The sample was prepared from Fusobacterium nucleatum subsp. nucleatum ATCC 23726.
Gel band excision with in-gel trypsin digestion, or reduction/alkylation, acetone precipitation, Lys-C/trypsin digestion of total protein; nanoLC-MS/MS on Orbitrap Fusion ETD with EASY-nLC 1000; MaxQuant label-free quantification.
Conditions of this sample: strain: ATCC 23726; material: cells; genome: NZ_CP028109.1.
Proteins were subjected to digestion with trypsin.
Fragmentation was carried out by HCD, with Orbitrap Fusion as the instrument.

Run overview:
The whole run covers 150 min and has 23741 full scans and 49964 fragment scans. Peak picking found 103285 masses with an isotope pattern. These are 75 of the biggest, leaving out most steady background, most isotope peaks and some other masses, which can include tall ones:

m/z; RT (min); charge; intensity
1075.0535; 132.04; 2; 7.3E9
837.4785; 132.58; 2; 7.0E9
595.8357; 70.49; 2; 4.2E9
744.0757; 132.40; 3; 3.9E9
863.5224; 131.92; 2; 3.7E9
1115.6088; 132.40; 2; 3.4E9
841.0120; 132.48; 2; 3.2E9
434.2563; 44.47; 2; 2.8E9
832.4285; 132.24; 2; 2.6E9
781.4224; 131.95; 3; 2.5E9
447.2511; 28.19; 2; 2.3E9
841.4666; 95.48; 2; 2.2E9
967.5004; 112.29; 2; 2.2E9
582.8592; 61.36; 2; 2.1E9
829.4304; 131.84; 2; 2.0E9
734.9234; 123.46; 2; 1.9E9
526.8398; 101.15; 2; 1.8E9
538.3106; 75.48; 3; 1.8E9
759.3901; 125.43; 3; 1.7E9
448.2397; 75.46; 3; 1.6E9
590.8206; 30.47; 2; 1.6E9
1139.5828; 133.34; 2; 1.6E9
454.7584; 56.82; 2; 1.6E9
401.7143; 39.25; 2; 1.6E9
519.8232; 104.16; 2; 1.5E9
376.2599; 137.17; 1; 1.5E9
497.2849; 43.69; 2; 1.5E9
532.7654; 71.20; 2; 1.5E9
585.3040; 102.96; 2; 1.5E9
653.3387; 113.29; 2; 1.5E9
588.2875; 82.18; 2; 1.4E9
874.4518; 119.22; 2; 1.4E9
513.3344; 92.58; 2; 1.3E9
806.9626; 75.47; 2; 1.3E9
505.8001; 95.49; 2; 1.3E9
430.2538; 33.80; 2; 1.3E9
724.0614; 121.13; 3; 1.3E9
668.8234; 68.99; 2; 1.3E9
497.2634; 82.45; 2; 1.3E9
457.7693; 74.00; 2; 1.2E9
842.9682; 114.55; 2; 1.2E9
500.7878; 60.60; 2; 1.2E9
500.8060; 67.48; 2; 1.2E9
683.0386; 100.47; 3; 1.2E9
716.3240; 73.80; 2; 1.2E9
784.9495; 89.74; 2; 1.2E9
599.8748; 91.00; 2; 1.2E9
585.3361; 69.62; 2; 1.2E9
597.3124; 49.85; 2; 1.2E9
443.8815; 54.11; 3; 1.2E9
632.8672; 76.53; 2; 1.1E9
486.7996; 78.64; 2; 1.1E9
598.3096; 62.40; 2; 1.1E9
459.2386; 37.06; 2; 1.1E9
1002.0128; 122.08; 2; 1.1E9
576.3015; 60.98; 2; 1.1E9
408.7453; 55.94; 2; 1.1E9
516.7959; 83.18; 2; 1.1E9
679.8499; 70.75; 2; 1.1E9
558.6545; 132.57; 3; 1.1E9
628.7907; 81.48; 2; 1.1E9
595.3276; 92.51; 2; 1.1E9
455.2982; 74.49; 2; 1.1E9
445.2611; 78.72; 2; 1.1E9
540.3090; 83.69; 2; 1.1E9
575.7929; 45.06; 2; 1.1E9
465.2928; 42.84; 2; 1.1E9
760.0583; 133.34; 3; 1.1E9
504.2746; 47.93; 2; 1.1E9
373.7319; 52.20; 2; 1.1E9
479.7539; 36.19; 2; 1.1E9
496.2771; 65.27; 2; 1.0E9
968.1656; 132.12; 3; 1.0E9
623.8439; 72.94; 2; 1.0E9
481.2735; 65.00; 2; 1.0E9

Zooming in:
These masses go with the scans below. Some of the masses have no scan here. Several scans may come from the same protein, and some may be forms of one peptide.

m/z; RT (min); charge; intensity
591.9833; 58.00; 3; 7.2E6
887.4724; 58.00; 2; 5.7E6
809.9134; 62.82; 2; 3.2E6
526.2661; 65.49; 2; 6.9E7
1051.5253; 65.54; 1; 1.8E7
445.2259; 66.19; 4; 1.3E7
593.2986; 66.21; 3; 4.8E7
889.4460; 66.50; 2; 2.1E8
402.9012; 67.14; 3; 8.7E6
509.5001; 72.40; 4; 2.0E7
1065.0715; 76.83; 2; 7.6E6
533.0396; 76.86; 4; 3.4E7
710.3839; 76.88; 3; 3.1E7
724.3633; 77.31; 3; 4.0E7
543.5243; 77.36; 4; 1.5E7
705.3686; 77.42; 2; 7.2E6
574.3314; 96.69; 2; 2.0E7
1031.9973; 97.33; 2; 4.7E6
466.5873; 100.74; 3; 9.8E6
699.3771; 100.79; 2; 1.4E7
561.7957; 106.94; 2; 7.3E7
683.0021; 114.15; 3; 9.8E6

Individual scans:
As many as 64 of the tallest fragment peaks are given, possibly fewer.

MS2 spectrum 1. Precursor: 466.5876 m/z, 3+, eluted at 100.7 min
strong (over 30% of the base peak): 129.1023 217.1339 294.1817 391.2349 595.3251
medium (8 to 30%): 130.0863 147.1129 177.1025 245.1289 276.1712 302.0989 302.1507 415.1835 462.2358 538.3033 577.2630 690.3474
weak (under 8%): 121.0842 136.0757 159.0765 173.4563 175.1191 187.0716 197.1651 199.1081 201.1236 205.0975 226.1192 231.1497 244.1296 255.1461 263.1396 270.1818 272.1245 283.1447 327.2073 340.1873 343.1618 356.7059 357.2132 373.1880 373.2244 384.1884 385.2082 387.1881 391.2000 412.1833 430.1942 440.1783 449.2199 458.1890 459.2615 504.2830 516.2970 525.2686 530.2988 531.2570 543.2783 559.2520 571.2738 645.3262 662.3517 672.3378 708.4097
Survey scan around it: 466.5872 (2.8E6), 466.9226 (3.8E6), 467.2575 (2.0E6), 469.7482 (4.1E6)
Ranked matches: {"FKDADLIGFPFK": "secure"}
Fragment annotation:
129.1023  y1-H2O
130.0863  y1-NH3
147.1129  y1
159.0765  internal DA-CO
177.1025  internal GF-CO
187.0716  internal DA
205.0975  internal GF
217.1339  internal FP-CO
244.1296  internal KD
245.1289  internal FP
276.1712  b2
294.1817  y2
302.0989  internal DAD
302.1507  internal GFP
373.1880  b3-H2O
373.2244  y3-H2O
391.2000  b3
391.2349  y3
415.1835  internal DADL
430.1942  internal KDAD
449.2199  internal GFPF
462.2358  b4
504.2830  y9++
538.3033  y4
559.2520  b5-H2O
577.2630  b5
595.3251  y5
662.3517  a6
672.3378  b6-H2O
690.3474  b6
708.4097  y6

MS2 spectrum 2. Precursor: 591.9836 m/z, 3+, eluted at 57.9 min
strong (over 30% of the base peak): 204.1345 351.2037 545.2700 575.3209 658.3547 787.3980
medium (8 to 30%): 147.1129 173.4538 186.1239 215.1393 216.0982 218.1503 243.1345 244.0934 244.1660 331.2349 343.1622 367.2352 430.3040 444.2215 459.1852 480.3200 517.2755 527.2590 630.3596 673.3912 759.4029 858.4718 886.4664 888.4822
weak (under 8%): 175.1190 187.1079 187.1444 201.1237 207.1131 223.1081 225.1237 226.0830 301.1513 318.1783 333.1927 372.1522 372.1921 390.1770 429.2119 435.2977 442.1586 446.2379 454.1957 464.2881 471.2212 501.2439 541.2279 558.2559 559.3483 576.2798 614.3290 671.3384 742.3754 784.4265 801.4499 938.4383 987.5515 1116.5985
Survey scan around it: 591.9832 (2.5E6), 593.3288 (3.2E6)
Ranked matches: {"RTGETLEVSQNEVIAK": "secure"}
Fragment annotation:
147.1129  y1
201.1237  y2-NH3
218.1503  y2
331.2349  y3
343.1622  internal NEV
372.1522  internal QNE
429.2119  internal VSQN
430.3040  y4
444.2215  b4
459.1852  internal SQNE
471.2212  internal QNEV
517.2755  a5
527.2590  b5-H2O
545.2700  b5
559.3483  y5
630.3596  a6
658.3547  b6
673.3912  y6
759.4029  a7
784.4265  y7-NH3
787.3980  b7
801.4499  y7
858.4718  a8
886.4664  b8
888.4822  y8
987.5515  y9
1116.5985  y10

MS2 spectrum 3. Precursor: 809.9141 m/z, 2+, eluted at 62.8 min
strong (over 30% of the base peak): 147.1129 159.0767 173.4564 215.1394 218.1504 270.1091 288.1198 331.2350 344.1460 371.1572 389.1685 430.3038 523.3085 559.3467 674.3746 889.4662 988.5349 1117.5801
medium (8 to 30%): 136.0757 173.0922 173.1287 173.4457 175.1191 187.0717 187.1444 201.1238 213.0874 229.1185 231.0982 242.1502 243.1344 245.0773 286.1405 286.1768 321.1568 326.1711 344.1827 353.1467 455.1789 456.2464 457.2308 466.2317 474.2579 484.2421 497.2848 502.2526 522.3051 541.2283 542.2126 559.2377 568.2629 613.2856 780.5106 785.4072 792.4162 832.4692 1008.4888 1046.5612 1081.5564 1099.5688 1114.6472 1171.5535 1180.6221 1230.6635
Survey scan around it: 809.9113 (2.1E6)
Ranked matches: {"TGETLEVSENEVIAK": "secure"}
Fragment annotation:
147.1129  y1
159.0767  b2
187.0717  internal GE
187.1444  internal TL-CO
201.1238  y2-NH3
213.0874  internal ET-H2O
215.1394  internal TL
218.1504  y2
229.1185  internal EV
231.0982  internal ET
243.1344  internal LE
270.1091  b3-H2O
288.1198  b3
326.1711  internal ETL-H2O
331.2350  y3
344.1827  internal ETL
371.1572  b4-H2O
389.1685  b4
430.3038  y4
456.2464  internal NEVI
474.2579  a5
484.2421  b5-H2O
502.2526  b5
559.3467  y5
613.2856  b6-H2O
785.4072  y7-NH3
889.4662  y8
988.5349  y9
1099.5688  y10-H2O
1117.5801  y10
1230.6635  y11

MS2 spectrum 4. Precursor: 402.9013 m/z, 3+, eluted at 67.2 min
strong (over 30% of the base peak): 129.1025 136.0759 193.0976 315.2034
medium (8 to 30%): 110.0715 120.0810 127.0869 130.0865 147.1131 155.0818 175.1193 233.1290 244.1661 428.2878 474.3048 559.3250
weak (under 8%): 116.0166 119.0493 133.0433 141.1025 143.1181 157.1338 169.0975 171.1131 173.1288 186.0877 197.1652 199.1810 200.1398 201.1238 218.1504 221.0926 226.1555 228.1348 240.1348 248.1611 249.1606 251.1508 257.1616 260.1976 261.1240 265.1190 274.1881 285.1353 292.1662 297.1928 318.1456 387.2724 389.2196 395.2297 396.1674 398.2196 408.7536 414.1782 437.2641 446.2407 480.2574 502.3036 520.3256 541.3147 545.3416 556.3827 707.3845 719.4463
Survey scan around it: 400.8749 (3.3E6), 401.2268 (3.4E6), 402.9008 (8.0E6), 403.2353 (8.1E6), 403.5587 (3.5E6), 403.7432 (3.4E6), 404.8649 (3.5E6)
Ranked matches: {"GYIGPYKLPAK": "secure"}
Fragment annotation:
127.0869  internal GP-CO
129.1025  y1-H2O
130.0865  y1-NH3
136.0759  Y immonium
141.1025  internal PA-CO
143.1181  internal IG-CO
147.1131  y1
155.0818  internal GP
169.0975  internal PA
171.1131  internal IG
193.0976  a2
200.1398  y2-H2O
201.1238  y2-NH3
218.1504  y2
221.0926  b2
233.1290  internal PY-CO
261.1240  internal PY
292.1662  internal YK
297.1928  y3-H2O
315.2034  y3
318.1456  internal GPY
389.2196  internal PYK
408.7536  y7++
428.2878  y4
437.2641  y8++
446.2407  internal GPYK
502.3036  internal PYKL
556.3827  y5
719.4463  y6

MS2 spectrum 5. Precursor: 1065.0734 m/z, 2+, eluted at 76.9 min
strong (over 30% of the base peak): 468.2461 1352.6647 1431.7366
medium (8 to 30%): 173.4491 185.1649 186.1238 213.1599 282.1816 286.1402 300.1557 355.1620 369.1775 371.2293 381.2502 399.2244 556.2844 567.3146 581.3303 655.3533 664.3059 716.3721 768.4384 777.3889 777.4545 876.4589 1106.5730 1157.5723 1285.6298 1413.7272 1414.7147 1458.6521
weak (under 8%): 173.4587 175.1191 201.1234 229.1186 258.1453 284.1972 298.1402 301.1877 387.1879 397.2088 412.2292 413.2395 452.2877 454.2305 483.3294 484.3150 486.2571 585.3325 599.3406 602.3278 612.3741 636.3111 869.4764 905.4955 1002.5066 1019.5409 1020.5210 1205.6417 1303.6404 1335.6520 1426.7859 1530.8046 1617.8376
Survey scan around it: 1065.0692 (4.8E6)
Ranked matches: {"IVADLSVPEVSNHIVGSHQK": "secure"}
Fragment annotation:
185.1649  a2
201.1234  internal LS
213.1599  b2
229.1186  internal DL
258.1453  y2-NH3
284.1972  b3
286.1402  internal VAD
300.1557  internal ADL
371.2293  a4
387.1879  internal ADLS
399.2244  b4
412.2292  y3
556.2844  y5
581.3303  b6-H2O
599.3406  b6
655.3533  y6
664.3059  internal PEVSNH
716.3721  y13++
768.4384  y7
777.4545  b8-H2O
905.4955  y8
1002.5066  y9-NH3
1019.5409  y9
1106.5730  y10
1205.6417  y11
1413.7272  y13-H2O
1414.7147  y13-NH3
1431.7366  y13
1530.8046  y14
1617.8376  y15

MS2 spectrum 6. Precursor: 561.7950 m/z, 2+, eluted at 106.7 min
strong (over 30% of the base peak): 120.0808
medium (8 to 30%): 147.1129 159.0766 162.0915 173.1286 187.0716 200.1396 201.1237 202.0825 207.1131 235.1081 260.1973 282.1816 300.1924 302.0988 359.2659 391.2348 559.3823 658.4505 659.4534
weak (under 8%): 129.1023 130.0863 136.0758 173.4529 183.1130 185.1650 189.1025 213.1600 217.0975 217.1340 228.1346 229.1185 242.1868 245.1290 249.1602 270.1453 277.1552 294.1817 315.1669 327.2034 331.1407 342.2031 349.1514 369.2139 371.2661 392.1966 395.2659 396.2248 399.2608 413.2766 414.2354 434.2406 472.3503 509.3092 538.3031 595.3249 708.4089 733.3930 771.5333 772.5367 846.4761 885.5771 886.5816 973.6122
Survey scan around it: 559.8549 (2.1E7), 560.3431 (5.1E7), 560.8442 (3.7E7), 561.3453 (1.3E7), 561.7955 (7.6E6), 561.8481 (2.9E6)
Compared with scan 1, this peptide measures about 275.17 Da lighter. Recurring here: scan 1's y1, y2, y3, y4, y5 and y6. Moved by the same mass: scan 1's b4 to 187.0716 (b2 here), b5 to 302.0988 (b3 here).
Ranked matches: {"DADLIGFPFK": "secure"}
Fragment annotation:
120.0808  F immonium
129.1023  y1-H2O
130.0863  y1-NH3
147.1129  y1
159.0766  a2
187.0716  b2
277.1552  y2-NH3
294.1817  y2
302.0988  b3
342.2031  internal DLI
391.2348  y3
392.1966  internal FPF
538.3031  y4
595.3249  y5
708.4089  y6
Probably mixed in: FSNLVSIVLK, 2+, precursor 560.34. Ions: b2 235.1081, y2 260.1973, b3 349.1514, y3 359.2659, y4 472.3503, y5 559.3823, y6 658.4505, y7 771.5333, y8 885.5771

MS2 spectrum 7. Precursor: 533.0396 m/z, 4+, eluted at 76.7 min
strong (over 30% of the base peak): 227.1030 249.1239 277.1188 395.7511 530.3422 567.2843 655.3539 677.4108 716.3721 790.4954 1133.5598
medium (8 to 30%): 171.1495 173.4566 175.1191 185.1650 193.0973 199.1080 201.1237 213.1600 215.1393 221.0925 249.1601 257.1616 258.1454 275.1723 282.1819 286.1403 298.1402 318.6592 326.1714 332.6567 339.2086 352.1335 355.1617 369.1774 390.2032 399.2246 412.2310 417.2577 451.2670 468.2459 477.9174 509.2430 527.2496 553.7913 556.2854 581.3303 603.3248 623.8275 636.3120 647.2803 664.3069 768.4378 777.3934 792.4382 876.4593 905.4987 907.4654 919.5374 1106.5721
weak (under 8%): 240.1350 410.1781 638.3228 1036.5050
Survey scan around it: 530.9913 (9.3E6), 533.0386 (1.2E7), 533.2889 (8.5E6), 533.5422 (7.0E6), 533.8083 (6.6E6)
Same neutral mass as scan 5, at another charge and at about the same time. Recurring here: that scan's b4, y3, y5, y6, y7, y8, y10 and y13++.
Ranked matches: {"IVADLSVPEVSNHIVGSHQK": "secure"}
Fragment annotation:
185.1650  a2
213.1600  b2
257.1616  y2-H2O
258.1454  y2-NH3
275.1723  y2
286.1403  internal VAD
326.1714  internal VPE
399.2246  b4
410.1781  internal GSHQ
412.2310  y3
477.9174  y13+++
527.2496  internal PEVSN
553.7913  y10++
556.2854  y5
581.3303  b6-H2O
603.3248  y11++
638.3228  y6-NH3
655.3539  y6
664.3069  internal PEVSNH
716.3721  y13++
768.4378  y7
905.4987  y8
1106.5721  y10

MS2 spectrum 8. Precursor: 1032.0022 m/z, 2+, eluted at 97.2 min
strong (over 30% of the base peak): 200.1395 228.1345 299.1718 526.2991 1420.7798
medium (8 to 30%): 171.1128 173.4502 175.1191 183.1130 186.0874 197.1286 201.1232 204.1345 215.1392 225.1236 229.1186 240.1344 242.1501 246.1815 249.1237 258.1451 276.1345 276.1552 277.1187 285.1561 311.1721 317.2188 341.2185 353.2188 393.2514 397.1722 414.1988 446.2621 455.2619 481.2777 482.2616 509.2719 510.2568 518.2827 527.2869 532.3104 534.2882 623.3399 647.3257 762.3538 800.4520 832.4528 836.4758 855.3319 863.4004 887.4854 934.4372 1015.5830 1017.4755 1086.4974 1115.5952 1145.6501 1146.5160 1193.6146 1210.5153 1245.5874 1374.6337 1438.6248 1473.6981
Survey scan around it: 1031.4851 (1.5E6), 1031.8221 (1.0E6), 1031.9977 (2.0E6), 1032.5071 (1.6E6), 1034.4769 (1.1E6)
Ranked matches: {"NILNAVEVEM(+15.99)ATDEEIEK": "secure"}
Fragment annotation:
200.1395  a2
228.1345  b2
258.1451  y2-H2O
276.1552  y2
285.1561  internal NAV
299.1718  internal LNA
341.2185  b3
414.1988  internal NAVE
455.2619  b4
509.2719  b5-NH3
518.2827  y4
526.2991  b5
647.3257  y5
762.3538  y6
863.4004  y7
934.4372  y8
1017.4755  y9-CH4SO
1146.5160  y10-CH4SO
1210.5153  y10
1245.5874  y11-CH4SO
1374.6337  y12-CH4SO
1438.6248  y12
1473.6981  y13-CH4SO

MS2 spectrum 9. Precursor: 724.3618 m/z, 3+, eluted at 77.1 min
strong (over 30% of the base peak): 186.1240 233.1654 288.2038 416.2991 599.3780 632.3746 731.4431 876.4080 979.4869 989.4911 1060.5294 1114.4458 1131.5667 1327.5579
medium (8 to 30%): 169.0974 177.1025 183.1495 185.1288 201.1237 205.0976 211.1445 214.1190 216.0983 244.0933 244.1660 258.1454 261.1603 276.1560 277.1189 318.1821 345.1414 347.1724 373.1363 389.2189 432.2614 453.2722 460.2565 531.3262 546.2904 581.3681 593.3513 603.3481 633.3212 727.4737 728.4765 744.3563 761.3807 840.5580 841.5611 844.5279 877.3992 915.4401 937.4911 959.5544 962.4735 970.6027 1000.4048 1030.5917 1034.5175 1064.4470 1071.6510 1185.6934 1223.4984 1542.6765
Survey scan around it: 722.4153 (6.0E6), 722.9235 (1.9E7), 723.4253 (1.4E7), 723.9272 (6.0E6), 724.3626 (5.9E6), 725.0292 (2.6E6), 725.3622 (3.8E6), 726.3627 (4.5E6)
Ranked matches: {"NVNYDRDYTADIVTDIRK": "probable"}
Fragment annotation:
186.1240  a2
214.1190  b2
416.2991  y3
531.3262  y4
632.3746  y5
731.4431  y6
844.5279  y7
959.5544  y8
979.4869  y16++
1030.5917  y9
1327.5579  b11
Probably mixed in: GFIAALDQSGGSTPK, 2+, precursor 724.87. Ions: b2 205.0976, y2 244.1660, b3 318.1821, b4 389.2189, b5 460.2565, y6 546.2904, y7 633.3212, y8 761.3807, y9 876.4080, y10 989.4911, y11 1060.5294, y12 1131.5667

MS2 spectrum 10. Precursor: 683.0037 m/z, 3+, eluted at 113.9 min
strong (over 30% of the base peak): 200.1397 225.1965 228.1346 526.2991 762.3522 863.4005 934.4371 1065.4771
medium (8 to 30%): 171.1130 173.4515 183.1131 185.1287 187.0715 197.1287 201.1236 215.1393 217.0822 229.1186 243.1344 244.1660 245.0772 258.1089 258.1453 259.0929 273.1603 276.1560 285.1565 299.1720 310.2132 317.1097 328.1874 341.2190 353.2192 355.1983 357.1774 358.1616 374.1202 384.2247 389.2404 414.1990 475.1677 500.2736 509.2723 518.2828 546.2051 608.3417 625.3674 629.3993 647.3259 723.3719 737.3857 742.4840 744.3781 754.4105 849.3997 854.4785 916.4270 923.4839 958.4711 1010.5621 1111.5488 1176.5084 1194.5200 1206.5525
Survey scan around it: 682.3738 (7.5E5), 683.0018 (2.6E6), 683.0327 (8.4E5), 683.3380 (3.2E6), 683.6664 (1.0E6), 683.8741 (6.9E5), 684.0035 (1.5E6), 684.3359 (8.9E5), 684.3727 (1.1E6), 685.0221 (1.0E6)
Against scan 8, this peptide measures about 16.00 Da lighter. Shared peaks include scan 8's b3, b5, y2, y4, y5, y6, y7 and y8. Moved by the same mass: that scan's y10 to 1194.5200.
Ranked matches: {"NILNAVEVEMATDEEIEK": "secure"}
Fragment annotation:
171.1130  internal AV
200.1397  a2
201.1236  internal VE-CO
215.1393  internal EI-CO
217.0822  internal TD
228.1346  b2
229.1186  internal VE
243.1344  internal EI
245.0772  internal DE
258.1453  y2-H2O
259.0929  internal EE
276.1560  y2
285.1565  internal NAV
299.1720  internal LNA
328.1874  internal VEV
341.2190  b3
358.1616  internal EVE
374.1202  internal DEE
389.2404  y3
414.1990  internal NAVE
475.1677  internal TDEE
500.2736  y4-H2O
509.2723  b5-NH3
518.2828  y4
526.2991  b5
608.3417  b6-NH3
625.3674  b6
647.3259  y5
737.3857  b7-NH3
754.4105  b7
762.3522  y6
863.4005  y7
916.4270  y8-H2O
934.4371  y8
958.4711  y17-NH3++
1065.4771  y9
1176.5084  y10-H2O
1194.5200  y10

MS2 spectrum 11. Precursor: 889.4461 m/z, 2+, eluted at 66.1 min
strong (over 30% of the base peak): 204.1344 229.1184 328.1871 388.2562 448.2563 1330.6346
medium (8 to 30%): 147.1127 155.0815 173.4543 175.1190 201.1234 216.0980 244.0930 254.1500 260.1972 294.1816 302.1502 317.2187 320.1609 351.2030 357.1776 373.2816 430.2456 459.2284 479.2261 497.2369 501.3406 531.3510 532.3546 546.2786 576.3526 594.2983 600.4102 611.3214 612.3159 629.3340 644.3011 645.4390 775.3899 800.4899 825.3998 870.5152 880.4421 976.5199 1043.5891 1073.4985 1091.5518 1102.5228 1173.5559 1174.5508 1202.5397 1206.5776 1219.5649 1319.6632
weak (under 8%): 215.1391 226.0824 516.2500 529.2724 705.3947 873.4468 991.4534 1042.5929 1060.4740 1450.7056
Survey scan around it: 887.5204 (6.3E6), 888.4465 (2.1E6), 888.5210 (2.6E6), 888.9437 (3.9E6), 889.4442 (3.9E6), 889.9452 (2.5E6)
Ranked matches: {"IDVMLDDRDEKPGFK": "secure"}
Fragment annotation:
147.1127  y1
155.0815  internal PG
201.1234  a2
229.1184  b2
294.1816  y2
302.1502  internal PGF
328.1871  b3
351.2030  y3
430.2456  y4-H2O
448.2563  y4
459.2284  b4
529.2724  internal RDEK
546.2786  y9++
576.3526  y5
705.3947  y6
775.3899  y13++
880.4421  precursor-H2O++
976.5199  y8
1073.4985  b9
1091.5518  y9
1174.5508  a10
1202.5397  b10
1206.5776  y10
1319.6632  y11
1330.6346  b11
1450.7056  y12
Probably mixed in: SSNTDTQNQAEVIALGK, 2+, precursor 888.44. Ions: y2 204.1344, y3 317.2187, y4 388.2562, y5 501.3406, y6 600.4102, y8 800.4899, y10 1042.5929

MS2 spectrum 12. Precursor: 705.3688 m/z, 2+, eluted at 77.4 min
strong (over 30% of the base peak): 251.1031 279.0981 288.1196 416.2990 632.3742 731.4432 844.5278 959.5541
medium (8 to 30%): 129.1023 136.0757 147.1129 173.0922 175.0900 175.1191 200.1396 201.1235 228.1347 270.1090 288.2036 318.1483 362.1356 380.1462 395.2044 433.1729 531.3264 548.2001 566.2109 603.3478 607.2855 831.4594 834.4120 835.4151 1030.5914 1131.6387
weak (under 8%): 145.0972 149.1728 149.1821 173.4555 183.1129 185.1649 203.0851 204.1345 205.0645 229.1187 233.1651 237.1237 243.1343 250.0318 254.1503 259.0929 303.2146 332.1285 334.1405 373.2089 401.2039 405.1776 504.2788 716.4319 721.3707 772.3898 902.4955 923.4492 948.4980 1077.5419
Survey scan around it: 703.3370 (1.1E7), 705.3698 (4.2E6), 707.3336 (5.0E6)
Compared with scan 9, the neutral mass is about 761.34 Da lighter. Shared peaks include scan 9's y3, y4, y5, y6, y7, y8 and y9. Moved by the same mass: that scan's b11 to 566.2109 (b5 here).
Ranked matches: {"DYTADIVTDIRK": "secure"}
Fragment annotation:
129.1023  y1-H2O
136.0757  Y immonium
145.0972  internal TA-CO
147.1129  y1
173.0922  internal TA
183.1129  internal VT-H2O
201.1235  internal VT
229.1187  internal DI
251.1031  a2
270.1090  internal TAD-H2O
279.0981  b2
288.1196  internal TAD
303.2146  y2
362.1356  b3-H2O
380.1462  b3
401.2039  internal TADI
416.2990  y3
433.1729  b4-H2O
531.3264  y4
548.2001  b5-H2O
566.2109  b5
632.3742  y5
731.4432  y6
844.5278  y7
959.5541  y8
1030.5914  y9
1131.6387  y10

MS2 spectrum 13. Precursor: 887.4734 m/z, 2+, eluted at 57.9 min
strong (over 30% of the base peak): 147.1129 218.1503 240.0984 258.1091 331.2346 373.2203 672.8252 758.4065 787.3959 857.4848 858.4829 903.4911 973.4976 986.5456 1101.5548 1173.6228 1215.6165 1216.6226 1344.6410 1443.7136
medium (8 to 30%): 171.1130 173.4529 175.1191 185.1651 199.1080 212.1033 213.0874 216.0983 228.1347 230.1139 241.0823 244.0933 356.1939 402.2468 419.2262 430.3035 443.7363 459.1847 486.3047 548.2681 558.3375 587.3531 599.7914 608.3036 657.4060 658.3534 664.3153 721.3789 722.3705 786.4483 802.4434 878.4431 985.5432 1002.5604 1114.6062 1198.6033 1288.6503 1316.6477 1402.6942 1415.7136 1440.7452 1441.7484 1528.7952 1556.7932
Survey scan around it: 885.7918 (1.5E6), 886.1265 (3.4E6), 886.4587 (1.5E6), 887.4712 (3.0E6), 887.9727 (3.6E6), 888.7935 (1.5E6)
The same neutral mass as scan 2, in a different charge state and at about the same time. The peaks in common include that scan's b6, b7, y1, y2, y3 and y4.
Ranked matches: {"RTGETLEVSQNEVIAK": "secure"}
Fragment annotation:
147.1129  y1
216.0983  internal SQ
218.1503  y2
244.0933  internal NE
331.2346  y3
430.3035  y4
443.7363  b8++
459.1847  internal SQNE
599.7914  b11-NH3++
608.3036  b11++
658.3534  b6
664.3153  b12-NH3++
672.8252  b12++
721.3789  y13-H2O++
787.3959  b7
973.4976  b9
1101.5548  b10
1316.6477  a12
1344.6410  b12
1415.7136  a13
1441.7484  y13-H2O
1443.7136  b13
1528.7952  a14
1556.7932  b14

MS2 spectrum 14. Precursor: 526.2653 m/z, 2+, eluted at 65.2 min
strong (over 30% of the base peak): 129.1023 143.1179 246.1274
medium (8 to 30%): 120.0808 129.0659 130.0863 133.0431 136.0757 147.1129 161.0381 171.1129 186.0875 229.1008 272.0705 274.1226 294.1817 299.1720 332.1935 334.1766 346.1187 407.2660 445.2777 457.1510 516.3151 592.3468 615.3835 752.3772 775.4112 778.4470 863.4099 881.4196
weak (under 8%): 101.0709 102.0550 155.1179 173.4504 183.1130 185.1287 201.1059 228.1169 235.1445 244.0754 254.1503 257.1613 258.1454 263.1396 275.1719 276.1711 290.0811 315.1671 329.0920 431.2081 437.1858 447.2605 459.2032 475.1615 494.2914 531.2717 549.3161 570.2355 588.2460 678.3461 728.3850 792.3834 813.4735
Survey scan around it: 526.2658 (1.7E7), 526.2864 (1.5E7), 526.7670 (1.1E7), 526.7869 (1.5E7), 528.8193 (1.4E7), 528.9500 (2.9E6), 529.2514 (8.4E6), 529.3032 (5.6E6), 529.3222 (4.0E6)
Ranked matches: {"GIEC(+57.02)GQIFK": "secure"}
Fragment annotation:
101.0709  Q immonium
102.0550  E immonium
120.0808  F immonium
129.1023  y1-H2O
130.0863  y1-NH3
133.0431  C(cam) immonium
143.1179  a2
147.1129  y1
171.1129  b2
276.1711  y2-H2O
294.1817  y2
299.1720  internal GQI
346.1187  internal C(+57.02)GQ
407.2660  y3
459.2032  internal C(+57.02)GQI
475.1615  internal EC(+57.02)GQ
592.3468  y5
752.3772  y6
863.4099  y7-H2O
881.4196  y7
Probably mixed in: C(+57.02)IYVAIGQK, 2+, precursor 526.29. Ions: b2 274.1226, y2 275.1719, y3 332.1935, b3 437.1858, y4 445.2777, y5 516.3151, y6 615.3835, y7 778.4470

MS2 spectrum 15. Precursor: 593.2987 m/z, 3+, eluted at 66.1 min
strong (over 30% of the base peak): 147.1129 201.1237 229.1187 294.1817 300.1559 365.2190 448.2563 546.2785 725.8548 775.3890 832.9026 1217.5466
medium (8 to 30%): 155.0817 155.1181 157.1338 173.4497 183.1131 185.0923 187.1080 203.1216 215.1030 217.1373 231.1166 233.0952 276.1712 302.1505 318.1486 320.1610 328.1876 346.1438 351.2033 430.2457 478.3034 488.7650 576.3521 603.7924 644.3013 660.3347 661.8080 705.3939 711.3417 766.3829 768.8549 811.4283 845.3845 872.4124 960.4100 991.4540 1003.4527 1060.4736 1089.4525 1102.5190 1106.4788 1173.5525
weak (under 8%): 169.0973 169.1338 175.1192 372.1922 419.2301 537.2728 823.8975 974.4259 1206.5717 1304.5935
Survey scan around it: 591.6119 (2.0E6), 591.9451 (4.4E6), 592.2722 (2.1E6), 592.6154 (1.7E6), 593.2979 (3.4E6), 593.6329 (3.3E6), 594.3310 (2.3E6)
The same neutral mass as scan 11, in a different charge state and at about the same time. Recurring here: that scan's y2, y3, y4, y5, y6, y9++, y10 and y13++.
Ranked matches: {"IDVMLDDRDEKPGFK": "secure"}
Fragment annotation:
147.1129  y1
155.0817  internal PG
187.1080  internal DV-CO
201.1237  a2
203.1216  internal VM-CO
215.1030  internal DV
229.1187  b2
231.1166  internal VM
276.1712  y2-H2O
294.1817  y2
302.1505  internal PGF
328.1876  b3
346.1438  internal DVM
351.2033  y3
430.2457  y4-H2O
448.2563  y4
488.7650  y8++
537.2728  y9-H2O++
546.2785  y9++
576.3521  y5
603.7924  y10++
660.3347  y11++
705.3939  y6
725.8548  y12++
766.3829  y13-H2O++
775.3890  y13++
823.8975  y14-H2O++
832.9026  y14++
1206.5717  y10

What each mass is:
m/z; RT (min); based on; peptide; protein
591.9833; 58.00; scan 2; RTGETLEVSQNEVIAK; proS
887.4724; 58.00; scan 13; RTGETLEVSQNEVIAK; proS
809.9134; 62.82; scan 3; TGETLEVSENEVIAK; proS (or a close relative)
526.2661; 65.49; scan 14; GIEC(+57.02)GQIFK; proS
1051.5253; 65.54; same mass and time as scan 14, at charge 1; GIEC(+57.02)GQIFK; proS
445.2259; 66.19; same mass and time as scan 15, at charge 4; IDVMLDDRDEKPGFK; proS
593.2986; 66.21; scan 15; IDVMLDDRDEKPGFK; proS
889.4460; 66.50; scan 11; IDVMLDDRDEKPGFK; proS
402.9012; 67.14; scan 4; GYIGPYKLPAK; proS
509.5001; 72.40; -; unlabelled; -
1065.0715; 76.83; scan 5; IVADLSVPEVSNHIVGSHQK; proS
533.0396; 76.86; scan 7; IVADLSVPEVSNHIVGSHQK; proS
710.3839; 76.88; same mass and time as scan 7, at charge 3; IVADLSVPEVSNHIVGSHQK; proS
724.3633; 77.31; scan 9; NVNYDRDYTADIVTDIRK; proS
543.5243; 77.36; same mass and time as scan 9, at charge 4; NVNYDRDYTADIVTDIRK; proS
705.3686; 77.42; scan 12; DYTADIVTDIRK; proS
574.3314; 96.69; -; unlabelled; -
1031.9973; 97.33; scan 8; NILNAVEVEM(+15.99)ATDEEIEK; proS
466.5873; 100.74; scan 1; FKDADLIGFPFK; proS
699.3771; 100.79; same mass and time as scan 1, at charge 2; FKDADLIGFPFK; proS
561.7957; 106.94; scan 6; DADLIGFPFK; proS
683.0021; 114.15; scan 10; NILNAVEVEMATDEEIEK; proS

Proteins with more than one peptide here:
- Scans 1, 2, 3, 4, 5, 6, 7, 8, 9, 10, 11, 12, 13, 14 and 15: 11 peptides of Proline--tRNA ligase (proS, Q8RIE2). These scans cover residues 308-325, 331-341, 344-363, 369-386, 404-412, 500-526 and 544-559 of its 567 residues. 1 of the peptides could also come from a close relative.